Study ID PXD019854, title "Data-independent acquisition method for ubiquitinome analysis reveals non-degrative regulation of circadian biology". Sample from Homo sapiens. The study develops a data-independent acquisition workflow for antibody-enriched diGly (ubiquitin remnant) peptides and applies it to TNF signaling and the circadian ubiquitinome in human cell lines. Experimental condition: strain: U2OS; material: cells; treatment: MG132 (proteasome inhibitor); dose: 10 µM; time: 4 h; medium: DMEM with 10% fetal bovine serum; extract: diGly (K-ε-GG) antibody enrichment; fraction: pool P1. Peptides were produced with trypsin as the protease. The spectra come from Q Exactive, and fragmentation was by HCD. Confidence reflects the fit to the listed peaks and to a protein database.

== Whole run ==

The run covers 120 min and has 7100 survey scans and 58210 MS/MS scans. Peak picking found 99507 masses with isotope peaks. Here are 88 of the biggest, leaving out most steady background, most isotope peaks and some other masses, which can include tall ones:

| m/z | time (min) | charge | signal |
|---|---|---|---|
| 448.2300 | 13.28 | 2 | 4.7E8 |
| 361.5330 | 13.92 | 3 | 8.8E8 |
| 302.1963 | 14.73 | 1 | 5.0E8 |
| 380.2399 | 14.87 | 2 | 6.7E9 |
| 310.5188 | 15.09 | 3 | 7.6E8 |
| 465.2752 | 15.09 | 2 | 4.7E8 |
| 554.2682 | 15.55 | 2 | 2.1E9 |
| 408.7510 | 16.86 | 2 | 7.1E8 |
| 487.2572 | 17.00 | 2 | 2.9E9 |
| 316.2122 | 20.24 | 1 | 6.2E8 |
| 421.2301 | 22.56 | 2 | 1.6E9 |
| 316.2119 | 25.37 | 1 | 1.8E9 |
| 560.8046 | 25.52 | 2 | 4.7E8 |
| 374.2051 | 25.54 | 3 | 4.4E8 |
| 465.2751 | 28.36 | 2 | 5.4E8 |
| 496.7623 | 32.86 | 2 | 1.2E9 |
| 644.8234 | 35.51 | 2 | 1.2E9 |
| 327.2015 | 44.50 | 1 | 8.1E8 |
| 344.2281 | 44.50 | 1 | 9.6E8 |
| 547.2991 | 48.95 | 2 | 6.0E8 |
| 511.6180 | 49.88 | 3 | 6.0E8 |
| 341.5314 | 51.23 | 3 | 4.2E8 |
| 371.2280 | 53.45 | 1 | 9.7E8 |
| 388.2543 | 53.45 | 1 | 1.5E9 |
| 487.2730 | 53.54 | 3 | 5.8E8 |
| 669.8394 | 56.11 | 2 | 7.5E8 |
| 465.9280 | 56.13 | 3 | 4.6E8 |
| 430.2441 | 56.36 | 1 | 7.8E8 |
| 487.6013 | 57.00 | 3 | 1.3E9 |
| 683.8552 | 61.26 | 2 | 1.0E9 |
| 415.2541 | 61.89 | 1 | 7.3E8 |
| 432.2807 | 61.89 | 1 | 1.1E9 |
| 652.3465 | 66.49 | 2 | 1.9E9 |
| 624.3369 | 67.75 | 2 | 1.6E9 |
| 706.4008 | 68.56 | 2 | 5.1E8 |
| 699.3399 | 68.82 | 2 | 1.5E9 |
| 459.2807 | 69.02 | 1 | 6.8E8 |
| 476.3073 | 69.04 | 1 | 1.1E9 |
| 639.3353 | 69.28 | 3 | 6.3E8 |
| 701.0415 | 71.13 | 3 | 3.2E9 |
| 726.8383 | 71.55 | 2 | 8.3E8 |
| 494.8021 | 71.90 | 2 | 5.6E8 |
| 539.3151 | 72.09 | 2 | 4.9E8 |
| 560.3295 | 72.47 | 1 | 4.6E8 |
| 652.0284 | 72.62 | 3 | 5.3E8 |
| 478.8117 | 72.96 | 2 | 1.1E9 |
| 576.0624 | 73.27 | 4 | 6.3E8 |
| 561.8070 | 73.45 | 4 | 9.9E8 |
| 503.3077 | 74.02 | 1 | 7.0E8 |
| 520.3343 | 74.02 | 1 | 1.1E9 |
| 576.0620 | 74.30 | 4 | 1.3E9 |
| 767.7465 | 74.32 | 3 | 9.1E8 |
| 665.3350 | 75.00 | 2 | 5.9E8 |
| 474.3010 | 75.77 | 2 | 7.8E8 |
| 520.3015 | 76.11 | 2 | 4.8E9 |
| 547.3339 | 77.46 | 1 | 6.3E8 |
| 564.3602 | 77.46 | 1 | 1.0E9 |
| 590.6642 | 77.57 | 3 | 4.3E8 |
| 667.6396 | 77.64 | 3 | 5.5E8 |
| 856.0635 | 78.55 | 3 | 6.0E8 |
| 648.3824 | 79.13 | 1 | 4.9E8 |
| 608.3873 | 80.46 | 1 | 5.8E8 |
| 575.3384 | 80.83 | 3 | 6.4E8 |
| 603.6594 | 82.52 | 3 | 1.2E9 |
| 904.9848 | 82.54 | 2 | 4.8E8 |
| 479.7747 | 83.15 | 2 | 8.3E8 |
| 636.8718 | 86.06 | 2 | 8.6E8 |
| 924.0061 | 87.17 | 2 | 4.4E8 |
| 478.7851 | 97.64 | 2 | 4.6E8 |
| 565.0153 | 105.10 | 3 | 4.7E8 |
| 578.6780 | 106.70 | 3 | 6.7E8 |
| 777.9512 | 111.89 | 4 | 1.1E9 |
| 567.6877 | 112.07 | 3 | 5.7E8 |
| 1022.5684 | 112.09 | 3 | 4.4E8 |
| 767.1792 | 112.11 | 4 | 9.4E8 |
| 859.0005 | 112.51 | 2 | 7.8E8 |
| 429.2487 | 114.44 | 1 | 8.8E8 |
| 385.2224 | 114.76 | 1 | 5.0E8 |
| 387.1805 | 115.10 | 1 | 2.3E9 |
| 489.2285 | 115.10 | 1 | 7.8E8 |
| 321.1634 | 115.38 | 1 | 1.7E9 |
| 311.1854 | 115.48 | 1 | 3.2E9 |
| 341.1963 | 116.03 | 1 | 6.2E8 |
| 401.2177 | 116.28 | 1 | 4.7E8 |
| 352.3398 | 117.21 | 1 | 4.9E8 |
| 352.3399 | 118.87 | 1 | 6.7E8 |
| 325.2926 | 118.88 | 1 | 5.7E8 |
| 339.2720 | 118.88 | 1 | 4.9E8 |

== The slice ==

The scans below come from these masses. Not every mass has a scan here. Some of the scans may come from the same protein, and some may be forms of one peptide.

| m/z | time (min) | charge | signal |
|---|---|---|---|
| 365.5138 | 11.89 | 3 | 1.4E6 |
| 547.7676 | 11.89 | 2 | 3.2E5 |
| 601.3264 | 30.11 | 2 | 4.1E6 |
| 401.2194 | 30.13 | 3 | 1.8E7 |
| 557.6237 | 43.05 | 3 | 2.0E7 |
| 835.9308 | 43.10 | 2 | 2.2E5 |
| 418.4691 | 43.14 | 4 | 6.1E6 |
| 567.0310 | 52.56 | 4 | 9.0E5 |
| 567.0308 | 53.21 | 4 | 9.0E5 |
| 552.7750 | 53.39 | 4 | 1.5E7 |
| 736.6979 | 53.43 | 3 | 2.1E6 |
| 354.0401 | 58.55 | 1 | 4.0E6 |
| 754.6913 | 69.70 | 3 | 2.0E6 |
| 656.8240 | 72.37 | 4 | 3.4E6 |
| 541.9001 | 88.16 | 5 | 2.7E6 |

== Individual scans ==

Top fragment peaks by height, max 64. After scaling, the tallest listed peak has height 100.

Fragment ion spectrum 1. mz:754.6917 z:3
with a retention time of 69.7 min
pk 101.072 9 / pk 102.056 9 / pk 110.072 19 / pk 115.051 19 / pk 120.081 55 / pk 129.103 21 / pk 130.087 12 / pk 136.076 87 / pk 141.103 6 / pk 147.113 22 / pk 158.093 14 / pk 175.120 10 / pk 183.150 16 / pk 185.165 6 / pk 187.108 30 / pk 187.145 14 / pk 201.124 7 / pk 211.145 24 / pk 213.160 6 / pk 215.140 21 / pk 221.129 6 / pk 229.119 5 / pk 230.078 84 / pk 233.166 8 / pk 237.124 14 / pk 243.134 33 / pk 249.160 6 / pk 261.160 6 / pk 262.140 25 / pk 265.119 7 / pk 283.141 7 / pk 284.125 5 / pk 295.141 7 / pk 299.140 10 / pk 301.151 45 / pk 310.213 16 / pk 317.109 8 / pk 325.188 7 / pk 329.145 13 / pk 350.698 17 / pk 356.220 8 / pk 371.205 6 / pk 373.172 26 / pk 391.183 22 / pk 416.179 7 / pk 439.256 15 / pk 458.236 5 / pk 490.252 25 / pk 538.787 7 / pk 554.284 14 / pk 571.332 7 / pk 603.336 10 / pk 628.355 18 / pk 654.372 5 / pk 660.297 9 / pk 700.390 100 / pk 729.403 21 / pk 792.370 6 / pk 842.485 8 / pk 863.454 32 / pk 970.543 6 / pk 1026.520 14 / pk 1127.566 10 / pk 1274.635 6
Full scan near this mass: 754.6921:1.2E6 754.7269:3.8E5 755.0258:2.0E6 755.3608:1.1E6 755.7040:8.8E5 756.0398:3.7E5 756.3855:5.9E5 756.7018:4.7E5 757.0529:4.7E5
Fragment annotation: 147.11 y1 +K; 262.14 y2 +D; 391.18 y3 +E; 490.25 y4 +V; 603.34 y5 +L; 700.39 y6 +P; 350.70 y6²⁺; 863.45 y7 +Y; 1026.52 y8 +Y; 1127.57 y9 +T; 1274.64 y10 +F; 115.05 b2 +GG; 230.08 b3 +D; 329.15 b4 +V; 416.18 b5 +S; 129.10 y1-H2O; 130.09 y1-NH3; 373.17 y3-H2O; 301.15 a4; 183.15 internal PL-CO; 185.17 internal LV-CO; 187.11 internal VS; 201.12 internal VE-CO; 211.15 internal PL; 213.16 internal LV; 229.12 internal VE; 237.12 internal TY-CO; 265.12 internal TY; 310.21 internal PLV; 371.21 internal K(gg)Q; 439.26 internal PLVE; 458.24 internal SK(gg)Q; 554.28 internal PLVED; 101.07 Imm-Q; 102.06 Imm-E; 120.08 Imm-F; 136.08 Imm-Y
Best hit: GGDVSDSK(gg)QFTYYPLVEDK, 99%
From: Nuclear factor NF-kappa-B p100 subunit (NFKB2, Q00653)

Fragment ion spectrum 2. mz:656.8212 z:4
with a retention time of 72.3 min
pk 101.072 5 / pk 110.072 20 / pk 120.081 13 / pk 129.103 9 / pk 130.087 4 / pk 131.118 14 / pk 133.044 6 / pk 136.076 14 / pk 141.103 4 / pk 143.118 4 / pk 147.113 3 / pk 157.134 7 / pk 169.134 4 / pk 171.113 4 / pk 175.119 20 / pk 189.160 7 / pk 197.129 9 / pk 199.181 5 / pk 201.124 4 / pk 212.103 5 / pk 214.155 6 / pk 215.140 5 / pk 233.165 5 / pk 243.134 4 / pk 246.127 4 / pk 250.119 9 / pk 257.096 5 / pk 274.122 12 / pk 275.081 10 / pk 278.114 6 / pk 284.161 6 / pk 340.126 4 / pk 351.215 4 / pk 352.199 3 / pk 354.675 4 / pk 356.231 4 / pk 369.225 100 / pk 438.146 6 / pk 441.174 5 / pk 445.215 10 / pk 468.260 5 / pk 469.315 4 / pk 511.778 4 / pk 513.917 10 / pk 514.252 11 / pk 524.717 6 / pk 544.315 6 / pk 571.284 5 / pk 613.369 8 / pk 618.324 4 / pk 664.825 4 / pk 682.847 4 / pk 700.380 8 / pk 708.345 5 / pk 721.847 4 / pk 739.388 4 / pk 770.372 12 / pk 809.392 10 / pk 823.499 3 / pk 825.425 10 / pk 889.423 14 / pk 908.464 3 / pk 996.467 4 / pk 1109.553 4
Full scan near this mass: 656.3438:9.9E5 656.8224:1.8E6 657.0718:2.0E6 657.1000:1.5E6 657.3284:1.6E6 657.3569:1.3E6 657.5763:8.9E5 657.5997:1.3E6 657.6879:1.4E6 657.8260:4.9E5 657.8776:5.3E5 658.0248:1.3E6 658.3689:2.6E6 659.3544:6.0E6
Fragment annotation: 175.12 y1 +R; 369.23 y3 +PP; 571.28 y5 +SD; 708.35 y6 +H; 354.68 y6²⁺; 809.39 y7 +T; 908.46 y8 +V; 618.32 y11²⁺ +VDL; 682.85 y12²⁺ +E; 739.39 y13²⁺ +I; 274.12 b2 +IC(cam); 351.22 y3-H2O; 352.20 y3-NH3; 246.13 a2; 201.12 internal VT; 215.14 internal IE-CO; 243.13 internal IE; 250.12 internal NY-CO; 275.08 internal C(cam)N; 278.11 internal NY; 340.13 internal HSD; 356.23 internal K(gg)I; 438.15 internal C(cam)NY; 441.17 internal THSD; 468.26 internal GPAK(gg); 110.07 Imm-H; 133.04 Imm-C(cam); 136.08 Imm-Y
Best hit: IC(cam)NYEGPAK(gg)IEVDLVTHSDPPR, 90%
From: Nuclear factor NF-kappa-B p100 subunit (NFKB2, Q00653)

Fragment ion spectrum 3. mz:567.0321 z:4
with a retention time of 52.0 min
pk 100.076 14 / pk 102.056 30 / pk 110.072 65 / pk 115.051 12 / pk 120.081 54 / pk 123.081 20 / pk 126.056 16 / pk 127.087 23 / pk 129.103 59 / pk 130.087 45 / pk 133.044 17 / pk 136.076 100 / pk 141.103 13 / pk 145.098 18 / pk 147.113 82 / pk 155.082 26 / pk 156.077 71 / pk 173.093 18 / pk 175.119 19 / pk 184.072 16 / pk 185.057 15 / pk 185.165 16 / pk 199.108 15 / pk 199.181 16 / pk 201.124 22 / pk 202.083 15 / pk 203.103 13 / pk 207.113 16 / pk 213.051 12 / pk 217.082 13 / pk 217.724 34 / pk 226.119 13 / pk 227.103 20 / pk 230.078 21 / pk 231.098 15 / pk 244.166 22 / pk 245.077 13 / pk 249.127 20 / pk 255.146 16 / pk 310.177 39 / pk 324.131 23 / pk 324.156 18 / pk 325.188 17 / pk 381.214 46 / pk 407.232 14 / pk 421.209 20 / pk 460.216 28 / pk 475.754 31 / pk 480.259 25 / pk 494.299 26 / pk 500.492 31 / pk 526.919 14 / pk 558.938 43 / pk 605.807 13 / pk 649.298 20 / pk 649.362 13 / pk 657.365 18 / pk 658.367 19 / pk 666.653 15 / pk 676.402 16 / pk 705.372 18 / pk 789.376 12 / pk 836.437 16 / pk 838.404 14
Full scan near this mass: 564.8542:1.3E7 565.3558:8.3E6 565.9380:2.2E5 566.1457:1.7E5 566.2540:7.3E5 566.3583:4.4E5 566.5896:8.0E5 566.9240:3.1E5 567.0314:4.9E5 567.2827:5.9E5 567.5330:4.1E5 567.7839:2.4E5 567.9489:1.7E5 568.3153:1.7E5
Fragment annotation: 156.08 y1 +H; 255.15 y2 +V; 480.26 y4 +PQ; 705.37 y6 +PQ; 789.38 y14²⁺; 558.94 y15³⁺ +P; 666.65 y18³⁺ +PPE; 102.06 Imm-E; 110.07 Imm-H; 133.04 Imm-C(cam)
Best hit: LGPPPEPPGGLC(cam)HGH(cam)PQPQVH, 20%; LGPPPEPPGGLC(cam)H(cam)GHPQPQVH, 15%; (cam)-LGPPPEPPGGLC(cam)HGHPQPQVH, 5%
These differ only in where the modification sits.
From: Nuclear factor NF-kappa-B p100 subunit (NFKB2, Q00653), if the peptide is right

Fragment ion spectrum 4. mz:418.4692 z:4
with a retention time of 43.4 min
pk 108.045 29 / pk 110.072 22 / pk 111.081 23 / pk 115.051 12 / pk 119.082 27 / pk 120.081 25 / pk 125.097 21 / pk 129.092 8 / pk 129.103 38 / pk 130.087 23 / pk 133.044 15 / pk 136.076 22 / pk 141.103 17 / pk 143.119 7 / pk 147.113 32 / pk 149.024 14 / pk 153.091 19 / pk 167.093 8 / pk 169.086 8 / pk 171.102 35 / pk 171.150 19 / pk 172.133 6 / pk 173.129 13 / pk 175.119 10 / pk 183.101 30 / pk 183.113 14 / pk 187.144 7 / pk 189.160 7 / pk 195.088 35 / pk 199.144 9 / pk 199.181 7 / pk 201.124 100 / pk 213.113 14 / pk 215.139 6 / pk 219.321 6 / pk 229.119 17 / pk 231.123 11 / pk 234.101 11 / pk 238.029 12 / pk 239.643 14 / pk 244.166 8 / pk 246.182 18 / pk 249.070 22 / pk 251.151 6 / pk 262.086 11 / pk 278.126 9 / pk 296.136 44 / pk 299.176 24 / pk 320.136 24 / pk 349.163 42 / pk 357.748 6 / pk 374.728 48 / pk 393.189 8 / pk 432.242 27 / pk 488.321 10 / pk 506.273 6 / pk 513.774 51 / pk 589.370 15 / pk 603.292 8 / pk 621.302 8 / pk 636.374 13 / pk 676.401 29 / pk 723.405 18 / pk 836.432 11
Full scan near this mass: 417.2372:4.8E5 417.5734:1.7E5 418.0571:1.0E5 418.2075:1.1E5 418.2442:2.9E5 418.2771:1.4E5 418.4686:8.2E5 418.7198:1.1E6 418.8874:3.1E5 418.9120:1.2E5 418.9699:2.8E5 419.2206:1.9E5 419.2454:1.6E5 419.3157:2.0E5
Fragment annotation: 147.11 y1 +K; 246.18 y2 +V; 488.32 y3 +K(gg); 589.37 y4 +T; 676.40 y5 +S; 836.43 y6 +C(cam); 195.09 b2 +GH; 296.14 b3 +T; 393.19 b4 +P; 506.27 b5 +L; 621.30 b6 +D; 129.10 y1-H2O; 130.09 y1-NH3; 278.13 b3-H2O; 603.29 b6-H2O; 167.09 a2; 110.07 Imm-H; 133.04 Imm-C(cam)
Best hit: GHTPLDLTC(cam)STK(gg)VK, 99%
From: Nuclear factor NF-kappa-B p100 subunit (NFKB2, Q00653)

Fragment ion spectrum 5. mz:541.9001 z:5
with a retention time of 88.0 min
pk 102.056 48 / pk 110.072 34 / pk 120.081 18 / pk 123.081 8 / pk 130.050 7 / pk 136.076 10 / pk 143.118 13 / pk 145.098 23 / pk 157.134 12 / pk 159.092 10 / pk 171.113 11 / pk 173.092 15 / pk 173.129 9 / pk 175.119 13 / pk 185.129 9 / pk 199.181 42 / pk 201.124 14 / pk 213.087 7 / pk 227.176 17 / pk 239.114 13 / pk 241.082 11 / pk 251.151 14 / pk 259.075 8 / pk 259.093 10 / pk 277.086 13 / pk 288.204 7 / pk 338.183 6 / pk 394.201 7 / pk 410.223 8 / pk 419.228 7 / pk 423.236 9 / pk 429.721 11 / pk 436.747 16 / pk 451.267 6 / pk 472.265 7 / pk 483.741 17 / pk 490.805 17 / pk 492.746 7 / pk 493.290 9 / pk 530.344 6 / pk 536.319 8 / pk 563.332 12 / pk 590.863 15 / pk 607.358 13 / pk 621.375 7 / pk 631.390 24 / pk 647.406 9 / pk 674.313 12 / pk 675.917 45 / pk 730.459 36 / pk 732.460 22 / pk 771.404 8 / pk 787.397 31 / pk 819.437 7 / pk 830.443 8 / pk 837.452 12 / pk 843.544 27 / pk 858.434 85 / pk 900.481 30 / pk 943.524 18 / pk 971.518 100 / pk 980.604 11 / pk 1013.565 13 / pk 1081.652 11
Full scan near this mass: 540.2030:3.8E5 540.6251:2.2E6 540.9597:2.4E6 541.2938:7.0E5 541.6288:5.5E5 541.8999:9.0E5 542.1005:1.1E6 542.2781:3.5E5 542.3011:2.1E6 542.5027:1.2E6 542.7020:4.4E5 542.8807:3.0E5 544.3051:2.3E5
Fragment annotation: 175.12 y1 +R; 288.20 y2 +L; 530.34 y3 +K(gg); 631.39 y4 +T; 730.46 y5 +V; 843.54 y6 +L; 980.60 y7 +H; 490.81 y7²⁺; 1081.65 y8 +T; 590.86 y9²⁺ +V; 647.41 y10²⁺ +L; 675.92 y11²⁺ +G; 732.46 y12²⁺ +L; 173.09 b2 +TA; 423.24 b4 +LH; 536.32 b5 +L; 607.36 b6 +A; 837.45 b8 +TE; 419.23 b8²⁺; 492.75 b9²⁺ +M(ox); 819.44 b8-H2O; 410.22 b8-H2O²⁺; 483.74 b9-H2O²⁺; 145.10 a2; 338.18 internal VTH; 451.27 internal LVTH; 102.06 Imm-E; 110.07 Imm-H
Best hit: TALHLATEM(ox)EELGLVTHLVTK(gg)LR, 99%
From: Nuclear factor NF-kappa-B p100 subunit (NFKB2, Q00653)

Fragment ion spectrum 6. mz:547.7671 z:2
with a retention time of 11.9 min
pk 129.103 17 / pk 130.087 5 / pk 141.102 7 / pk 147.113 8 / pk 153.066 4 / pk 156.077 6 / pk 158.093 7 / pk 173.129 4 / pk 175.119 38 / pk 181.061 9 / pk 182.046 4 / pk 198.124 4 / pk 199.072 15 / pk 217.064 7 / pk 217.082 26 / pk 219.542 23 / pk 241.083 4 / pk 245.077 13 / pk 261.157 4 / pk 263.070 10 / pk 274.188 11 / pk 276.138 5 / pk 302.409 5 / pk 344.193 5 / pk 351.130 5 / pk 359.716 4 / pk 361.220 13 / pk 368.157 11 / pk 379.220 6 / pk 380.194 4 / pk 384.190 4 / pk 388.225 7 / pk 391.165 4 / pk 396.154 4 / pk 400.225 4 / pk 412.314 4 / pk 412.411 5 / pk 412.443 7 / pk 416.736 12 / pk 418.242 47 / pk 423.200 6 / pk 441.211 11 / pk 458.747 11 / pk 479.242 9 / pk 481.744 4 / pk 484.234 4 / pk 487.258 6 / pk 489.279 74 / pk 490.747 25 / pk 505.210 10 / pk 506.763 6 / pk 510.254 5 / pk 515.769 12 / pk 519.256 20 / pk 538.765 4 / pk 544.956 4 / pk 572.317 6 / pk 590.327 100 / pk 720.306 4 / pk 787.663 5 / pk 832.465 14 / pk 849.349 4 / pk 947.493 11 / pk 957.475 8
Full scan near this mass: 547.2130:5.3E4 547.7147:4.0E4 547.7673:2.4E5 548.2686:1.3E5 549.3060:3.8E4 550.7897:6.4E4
Fragment annotation: 175.12 y1 +R; 274.19 y2 +V; 361.22 y3 +S; 418.24 y4 +G; 489.28 y5 +A; 590.33 y6 +T; 832.47 y7 +K(gg); 416.74 y7²⁺; 947.49 y8 +D; 263.07 b2 +M(ox)D; 505.21 b3 +K(gg); 158.09 y1-NH3; 344.19 y3-NH3; 572.32 y6-H2O; 199.07 b2-CH4SO; 441.21 b3-CH4SO; 515.77 p-CH4SO²⁺; 538.77 p-H2O²⁺
Best hit: M(ox)DK(gg)TAGSVR, 99%
From: Nuclear factor NF-kappa-B p100 subunit (NFKB2, Q00653)

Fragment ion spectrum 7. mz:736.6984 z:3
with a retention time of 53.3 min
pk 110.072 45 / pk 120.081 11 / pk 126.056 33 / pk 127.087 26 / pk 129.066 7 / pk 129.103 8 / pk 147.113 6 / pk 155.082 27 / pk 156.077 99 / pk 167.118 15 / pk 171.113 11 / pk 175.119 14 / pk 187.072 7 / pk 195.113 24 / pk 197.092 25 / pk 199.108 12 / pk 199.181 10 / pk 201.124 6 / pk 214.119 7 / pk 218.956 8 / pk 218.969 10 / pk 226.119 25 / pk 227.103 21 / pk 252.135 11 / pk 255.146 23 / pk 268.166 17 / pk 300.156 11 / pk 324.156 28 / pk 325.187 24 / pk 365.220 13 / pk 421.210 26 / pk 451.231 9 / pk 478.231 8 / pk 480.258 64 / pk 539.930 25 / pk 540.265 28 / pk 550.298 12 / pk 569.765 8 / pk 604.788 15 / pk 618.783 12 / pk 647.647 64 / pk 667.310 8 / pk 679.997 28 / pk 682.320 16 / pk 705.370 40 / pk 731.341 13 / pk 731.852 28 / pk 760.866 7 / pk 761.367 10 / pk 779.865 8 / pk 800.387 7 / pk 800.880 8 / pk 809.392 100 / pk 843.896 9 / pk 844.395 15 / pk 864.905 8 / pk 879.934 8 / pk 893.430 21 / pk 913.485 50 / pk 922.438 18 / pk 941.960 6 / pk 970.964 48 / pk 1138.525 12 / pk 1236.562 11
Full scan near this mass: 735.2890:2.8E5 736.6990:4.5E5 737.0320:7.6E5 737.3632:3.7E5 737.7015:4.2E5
Fragment annotation: 156.08 y1 +H; 255.15 y2 +V; 480.26 y4 +PQ; 705.37 y6 +PQ; 760.87 y14²⁺; 809.39 y15²⁺ +P; 922.44 y17²⁺ +PE; 970.96 y18²⁺ +P; 647.65 y18³⁺; 680.00 y19³⁺ +P; 171.11 b2 +LG; 268.17 b3 +P; 365.22 b4 +P; 252.14 internal GPP; 324.16 internal PPE; 325.19 internal PQV; 421.21 internal PPPE; 451.23 internal PQPQ; 478.23 internal PEPPG; 550.30 internal PQPQV; 110.07 Imm-H; 761.37 y14²⁺ 13C
Best hit: LGPPPEPPGGLC(cam)HGHPQPQVH, 99%
From: Nuclear factor NF-kappa-B p100 subunit (NFKB2, Q00653)

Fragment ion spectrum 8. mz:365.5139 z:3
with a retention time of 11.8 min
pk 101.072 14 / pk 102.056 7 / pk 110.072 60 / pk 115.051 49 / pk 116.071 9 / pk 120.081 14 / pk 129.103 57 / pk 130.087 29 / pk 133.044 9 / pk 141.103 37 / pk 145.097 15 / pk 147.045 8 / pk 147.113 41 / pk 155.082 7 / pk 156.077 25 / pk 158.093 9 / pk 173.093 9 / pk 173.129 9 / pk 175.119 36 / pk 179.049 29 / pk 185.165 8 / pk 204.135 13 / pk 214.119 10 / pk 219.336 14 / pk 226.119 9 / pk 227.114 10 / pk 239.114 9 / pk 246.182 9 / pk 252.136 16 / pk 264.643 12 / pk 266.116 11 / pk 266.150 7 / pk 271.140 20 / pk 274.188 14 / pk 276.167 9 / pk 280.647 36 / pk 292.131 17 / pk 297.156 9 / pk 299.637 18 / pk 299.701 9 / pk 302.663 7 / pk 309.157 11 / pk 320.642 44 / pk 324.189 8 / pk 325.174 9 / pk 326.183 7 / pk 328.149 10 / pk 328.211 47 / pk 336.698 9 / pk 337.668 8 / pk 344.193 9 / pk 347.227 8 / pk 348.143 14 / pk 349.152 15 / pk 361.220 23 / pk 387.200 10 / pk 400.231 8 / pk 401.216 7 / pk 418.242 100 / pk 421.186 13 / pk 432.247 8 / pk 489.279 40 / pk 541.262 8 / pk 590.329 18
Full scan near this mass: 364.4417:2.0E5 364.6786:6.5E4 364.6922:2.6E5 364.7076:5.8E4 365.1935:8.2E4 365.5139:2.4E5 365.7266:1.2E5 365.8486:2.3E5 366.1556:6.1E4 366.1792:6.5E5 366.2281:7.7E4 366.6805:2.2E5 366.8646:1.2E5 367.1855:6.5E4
The same neutral mass as scan 6, in a different charge state and at about the same time. Shared peaks include scan 6's y1, y2, y3, y4, y5 and y6.
Fragment annotation: 175.12 y1 +R; 274.19 y2 +V; 361.22 y3 +S; 418.24 y4 +G; 489.28 y5 +A; 590.33 y6 +T; 158.09 y1-NH3; 344.19 y3-NH3; 400.23 y4-H2O; 401.22 y4-NH3
Best hit: M(ox)DK(gg)TAGSVR, 99%
From: Nuclear factor NF-kappa-B p100 subunit (NFKB2, Q00653)

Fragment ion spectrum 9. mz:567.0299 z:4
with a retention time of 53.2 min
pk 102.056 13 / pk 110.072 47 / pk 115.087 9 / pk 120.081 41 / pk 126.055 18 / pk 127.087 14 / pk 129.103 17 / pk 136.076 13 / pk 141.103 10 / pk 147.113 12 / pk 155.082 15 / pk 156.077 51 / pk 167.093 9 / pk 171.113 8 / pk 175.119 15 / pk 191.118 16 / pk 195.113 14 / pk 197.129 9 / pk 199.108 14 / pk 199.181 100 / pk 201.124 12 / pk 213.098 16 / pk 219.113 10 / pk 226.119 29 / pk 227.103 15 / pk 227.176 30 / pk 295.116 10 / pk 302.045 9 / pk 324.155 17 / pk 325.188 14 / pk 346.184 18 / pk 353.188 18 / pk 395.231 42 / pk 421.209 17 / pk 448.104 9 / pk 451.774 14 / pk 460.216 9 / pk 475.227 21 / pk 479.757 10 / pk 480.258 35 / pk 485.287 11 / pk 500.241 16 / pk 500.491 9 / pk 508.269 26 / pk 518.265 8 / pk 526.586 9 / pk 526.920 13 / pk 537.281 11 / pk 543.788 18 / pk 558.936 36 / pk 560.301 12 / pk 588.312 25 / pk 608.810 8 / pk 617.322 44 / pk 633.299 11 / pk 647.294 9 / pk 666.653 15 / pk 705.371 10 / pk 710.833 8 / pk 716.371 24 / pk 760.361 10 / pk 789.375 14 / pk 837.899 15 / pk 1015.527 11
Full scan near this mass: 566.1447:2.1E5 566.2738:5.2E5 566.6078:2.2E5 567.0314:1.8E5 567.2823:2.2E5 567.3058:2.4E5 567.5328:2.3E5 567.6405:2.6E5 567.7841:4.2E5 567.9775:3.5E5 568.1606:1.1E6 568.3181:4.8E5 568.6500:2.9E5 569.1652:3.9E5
Fragment annotation: 156.08 y1 +H; 480.26 y4 +PQV; 705.37 y6 +PQ; 353.19 y6²⁺; 475.23 y12³⁺; 789.38 y14²⁺ +PG; 526.59 y14³⁺; 837.90 y15²⁺ +P; 558.94 y15³⁺; 666.65 y18³⁺ +PPE; 500.24 y18⁴⁺; 171.11 b2 +LG; 324.16 internal PPE; 325.19 internal PQV; 421.21 internal PPPE; 518.27 internal PPPEP; 102.06 Imm-E; 110.07 Imm-H; 500.49 y18⁴⁺ 13C; 526.92 y14³⁺ 13C
Best hit: LGPPPEPPGGLC(cam)HGH(cam)PQPQVH, 20%; LGPPPEPPGGLC(cam)H(cam)GHPQPQVH, 15%
These differ only in where the modification sits.
From: Nuclear factor NF-kappa-B p100 subunit (NFKB2, Q00653), if the peptide is right

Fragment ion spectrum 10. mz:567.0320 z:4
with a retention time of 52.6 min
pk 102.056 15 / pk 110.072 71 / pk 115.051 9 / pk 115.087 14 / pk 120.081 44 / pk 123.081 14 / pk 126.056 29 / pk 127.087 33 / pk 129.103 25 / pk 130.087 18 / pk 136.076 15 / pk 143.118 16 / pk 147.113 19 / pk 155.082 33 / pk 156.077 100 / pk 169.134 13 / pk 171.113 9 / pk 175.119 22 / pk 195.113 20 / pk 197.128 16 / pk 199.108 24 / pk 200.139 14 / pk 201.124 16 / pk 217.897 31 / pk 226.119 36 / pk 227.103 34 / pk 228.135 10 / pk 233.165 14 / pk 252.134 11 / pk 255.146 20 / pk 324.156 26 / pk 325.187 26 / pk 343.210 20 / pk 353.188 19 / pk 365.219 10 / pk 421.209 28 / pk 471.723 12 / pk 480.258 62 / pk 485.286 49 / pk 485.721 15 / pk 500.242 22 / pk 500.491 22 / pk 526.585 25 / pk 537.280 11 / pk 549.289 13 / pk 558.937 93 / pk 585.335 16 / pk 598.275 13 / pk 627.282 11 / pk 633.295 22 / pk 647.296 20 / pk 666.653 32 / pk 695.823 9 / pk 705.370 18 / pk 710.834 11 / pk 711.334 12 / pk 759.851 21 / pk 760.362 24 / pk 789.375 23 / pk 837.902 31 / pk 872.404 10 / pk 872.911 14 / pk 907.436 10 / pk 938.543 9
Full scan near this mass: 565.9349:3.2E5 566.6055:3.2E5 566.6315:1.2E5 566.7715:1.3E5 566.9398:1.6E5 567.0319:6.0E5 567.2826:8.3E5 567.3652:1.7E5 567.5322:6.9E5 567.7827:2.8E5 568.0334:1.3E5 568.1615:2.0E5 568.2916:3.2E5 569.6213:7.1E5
Fragment annotation: 156.08 y1 +H; 255.15 y2 +V; 480.26 y4 +PQ; 705.37 y6 +PQ; 353.19 y6²⁺; 627.28 y10²⁺; 789.38 y14²⁺; 526.59 y14³⁺; 837.90 y15²⁺ +P; 558.94 y15³⁺; 666.65 y18³⁺ +PPE; 500.24 y18⁴⁺; 171.11 b2 +LG; 365.22 b4 +PP; 143.12 a2; 228.14 internal GGL; 252.13 internal GPP; 324.16 internal PPE; 325.19 internal PQV; 421.21 internal PPPE; 102.06 Imm-E; 110.07 Imm-H; 500.49 y18⁴⁺ 13C
Best hit: LGPPPEPPGGLC(cam)HGH(cam)PQPQVH, 40%; LGPPPEPPGGLC(cam)H(cam)GHPQPQVH, 30%
These differ only in where the modification sits.
From: Nuclear factor NF-kappa-B p100 subunit (NFKB2, Q00653), if the peptide is right

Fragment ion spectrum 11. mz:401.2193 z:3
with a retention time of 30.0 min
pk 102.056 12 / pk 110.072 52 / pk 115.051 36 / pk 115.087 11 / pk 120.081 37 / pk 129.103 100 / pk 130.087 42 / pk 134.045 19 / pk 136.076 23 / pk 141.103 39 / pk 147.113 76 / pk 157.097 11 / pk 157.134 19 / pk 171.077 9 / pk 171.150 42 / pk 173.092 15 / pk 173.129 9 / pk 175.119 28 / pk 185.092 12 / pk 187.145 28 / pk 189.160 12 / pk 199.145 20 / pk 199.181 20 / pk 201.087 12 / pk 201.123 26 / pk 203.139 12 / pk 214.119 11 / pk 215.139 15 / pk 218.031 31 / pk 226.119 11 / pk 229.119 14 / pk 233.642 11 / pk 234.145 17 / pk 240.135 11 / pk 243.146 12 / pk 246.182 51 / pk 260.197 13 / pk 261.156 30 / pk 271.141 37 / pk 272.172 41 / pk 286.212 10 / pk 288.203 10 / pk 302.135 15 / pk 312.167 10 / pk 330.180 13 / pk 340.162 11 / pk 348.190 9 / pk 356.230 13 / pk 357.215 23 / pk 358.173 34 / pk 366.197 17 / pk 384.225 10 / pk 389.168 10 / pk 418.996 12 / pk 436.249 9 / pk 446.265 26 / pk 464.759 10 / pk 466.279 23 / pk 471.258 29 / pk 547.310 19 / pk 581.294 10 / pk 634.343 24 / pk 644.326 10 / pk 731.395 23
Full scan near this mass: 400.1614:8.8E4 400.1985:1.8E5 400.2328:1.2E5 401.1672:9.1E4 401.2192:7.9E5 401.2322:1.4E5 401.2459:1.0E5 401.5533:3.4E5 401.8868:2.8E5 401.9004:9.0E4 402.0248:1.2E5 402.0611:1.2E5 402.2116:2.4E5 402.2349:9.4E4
Fragment annotation: 147.11 y1 +K; 246.18 y2 +V; 446.27 y4 +AE; 547.31 y5 +T; 634.34 y6 +S; 731.40 y7 +P; 366.20 y7²⁺; 358.17 b2 +DK(gg); 471.26 b3 +L; 129.10 y1-H2O; 130.09 y1-NH3; 357.22 y3-H2O; 340.16 b2-H2O; 171.08 b2-NH3²⁺; 330.18 a2; 302.14 internal TAE; 389.17 internal STAE; 102.06 Imm-E
Best hit: DK(gg)LPSTAEVK, 99%
From: Nuclear factor NF-kappa-B p100 subunit (NFKB2, Q00653)

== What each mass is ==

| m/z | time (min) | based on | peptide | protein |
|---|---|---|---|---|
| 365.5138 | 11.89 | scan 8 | M(ox)DK(gg)TAGSVR | NFKB2 |
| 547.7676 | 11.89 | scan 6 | M(ox)DK(gg)TAGSVR | NFKB2 |
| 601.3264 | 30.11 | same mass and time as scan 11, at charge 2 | DK(gg)LPSTAEVK | NFKB2 |
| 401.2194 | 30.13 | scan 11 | DK(gg)LPSTAEVK | NFKB2 |
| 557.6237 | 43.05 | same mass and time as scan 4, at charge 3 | GHTPLDLTC(cam)STK(gg)VK | NFKB2 |
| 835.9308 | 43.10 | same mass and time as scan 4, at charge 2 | GHTPLDLTC(cam)STK(gg)VK | NFKB2 |
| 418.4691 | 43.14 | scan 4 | GHTPLDLTC(cam)STK(gg)VK | NFKB2 |
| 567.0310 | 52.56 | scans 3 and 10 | LGPPPEPPGGLC(cam)HGH(cam)PQPQVH (only a guess) | NFKB2, if the peptide is right |
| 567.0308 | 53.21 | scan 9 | LGPPPEPPGGLC(cam)HGH(cam)PQPQVH (only a guess) | NFKB2, if the peptide is right |
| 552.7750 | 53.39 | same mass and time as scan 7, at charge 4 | LGPPPEPPGGLC(cam)HGHPQPQVH | NFKB2 |
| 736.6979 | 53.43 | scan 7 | LGPPPEPPGGLC(cam)HGHPQPQVH | NFKB2 |
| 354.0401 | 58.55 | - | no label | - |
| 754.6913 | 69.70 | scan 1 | GGDVSDSK(gg)QFTYYPLVEDK | NFKB2 |
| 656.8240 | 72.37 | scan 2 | IC(cam)NYEGPAK(gg)IEVDLVTHSDPPR | NFKB2 |
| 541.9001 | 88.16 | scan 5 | TALHLATEM(ox)EELGLVTHLVTK(gg)LR | NFKB2 |

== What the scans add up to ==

- Scans 1, 2, 4, 5, 6, 7, 8 and 11: 7 peptides of Nuclear factor NF-kappa-B p100 subunit (NFKB2, Q00653). These scans cover residues 82-103, 233-241, 314-332, 636-658, 730-743, 854-863 and 880-900 of its 900 residues. Scans 3, 9 and 10 may belong here too.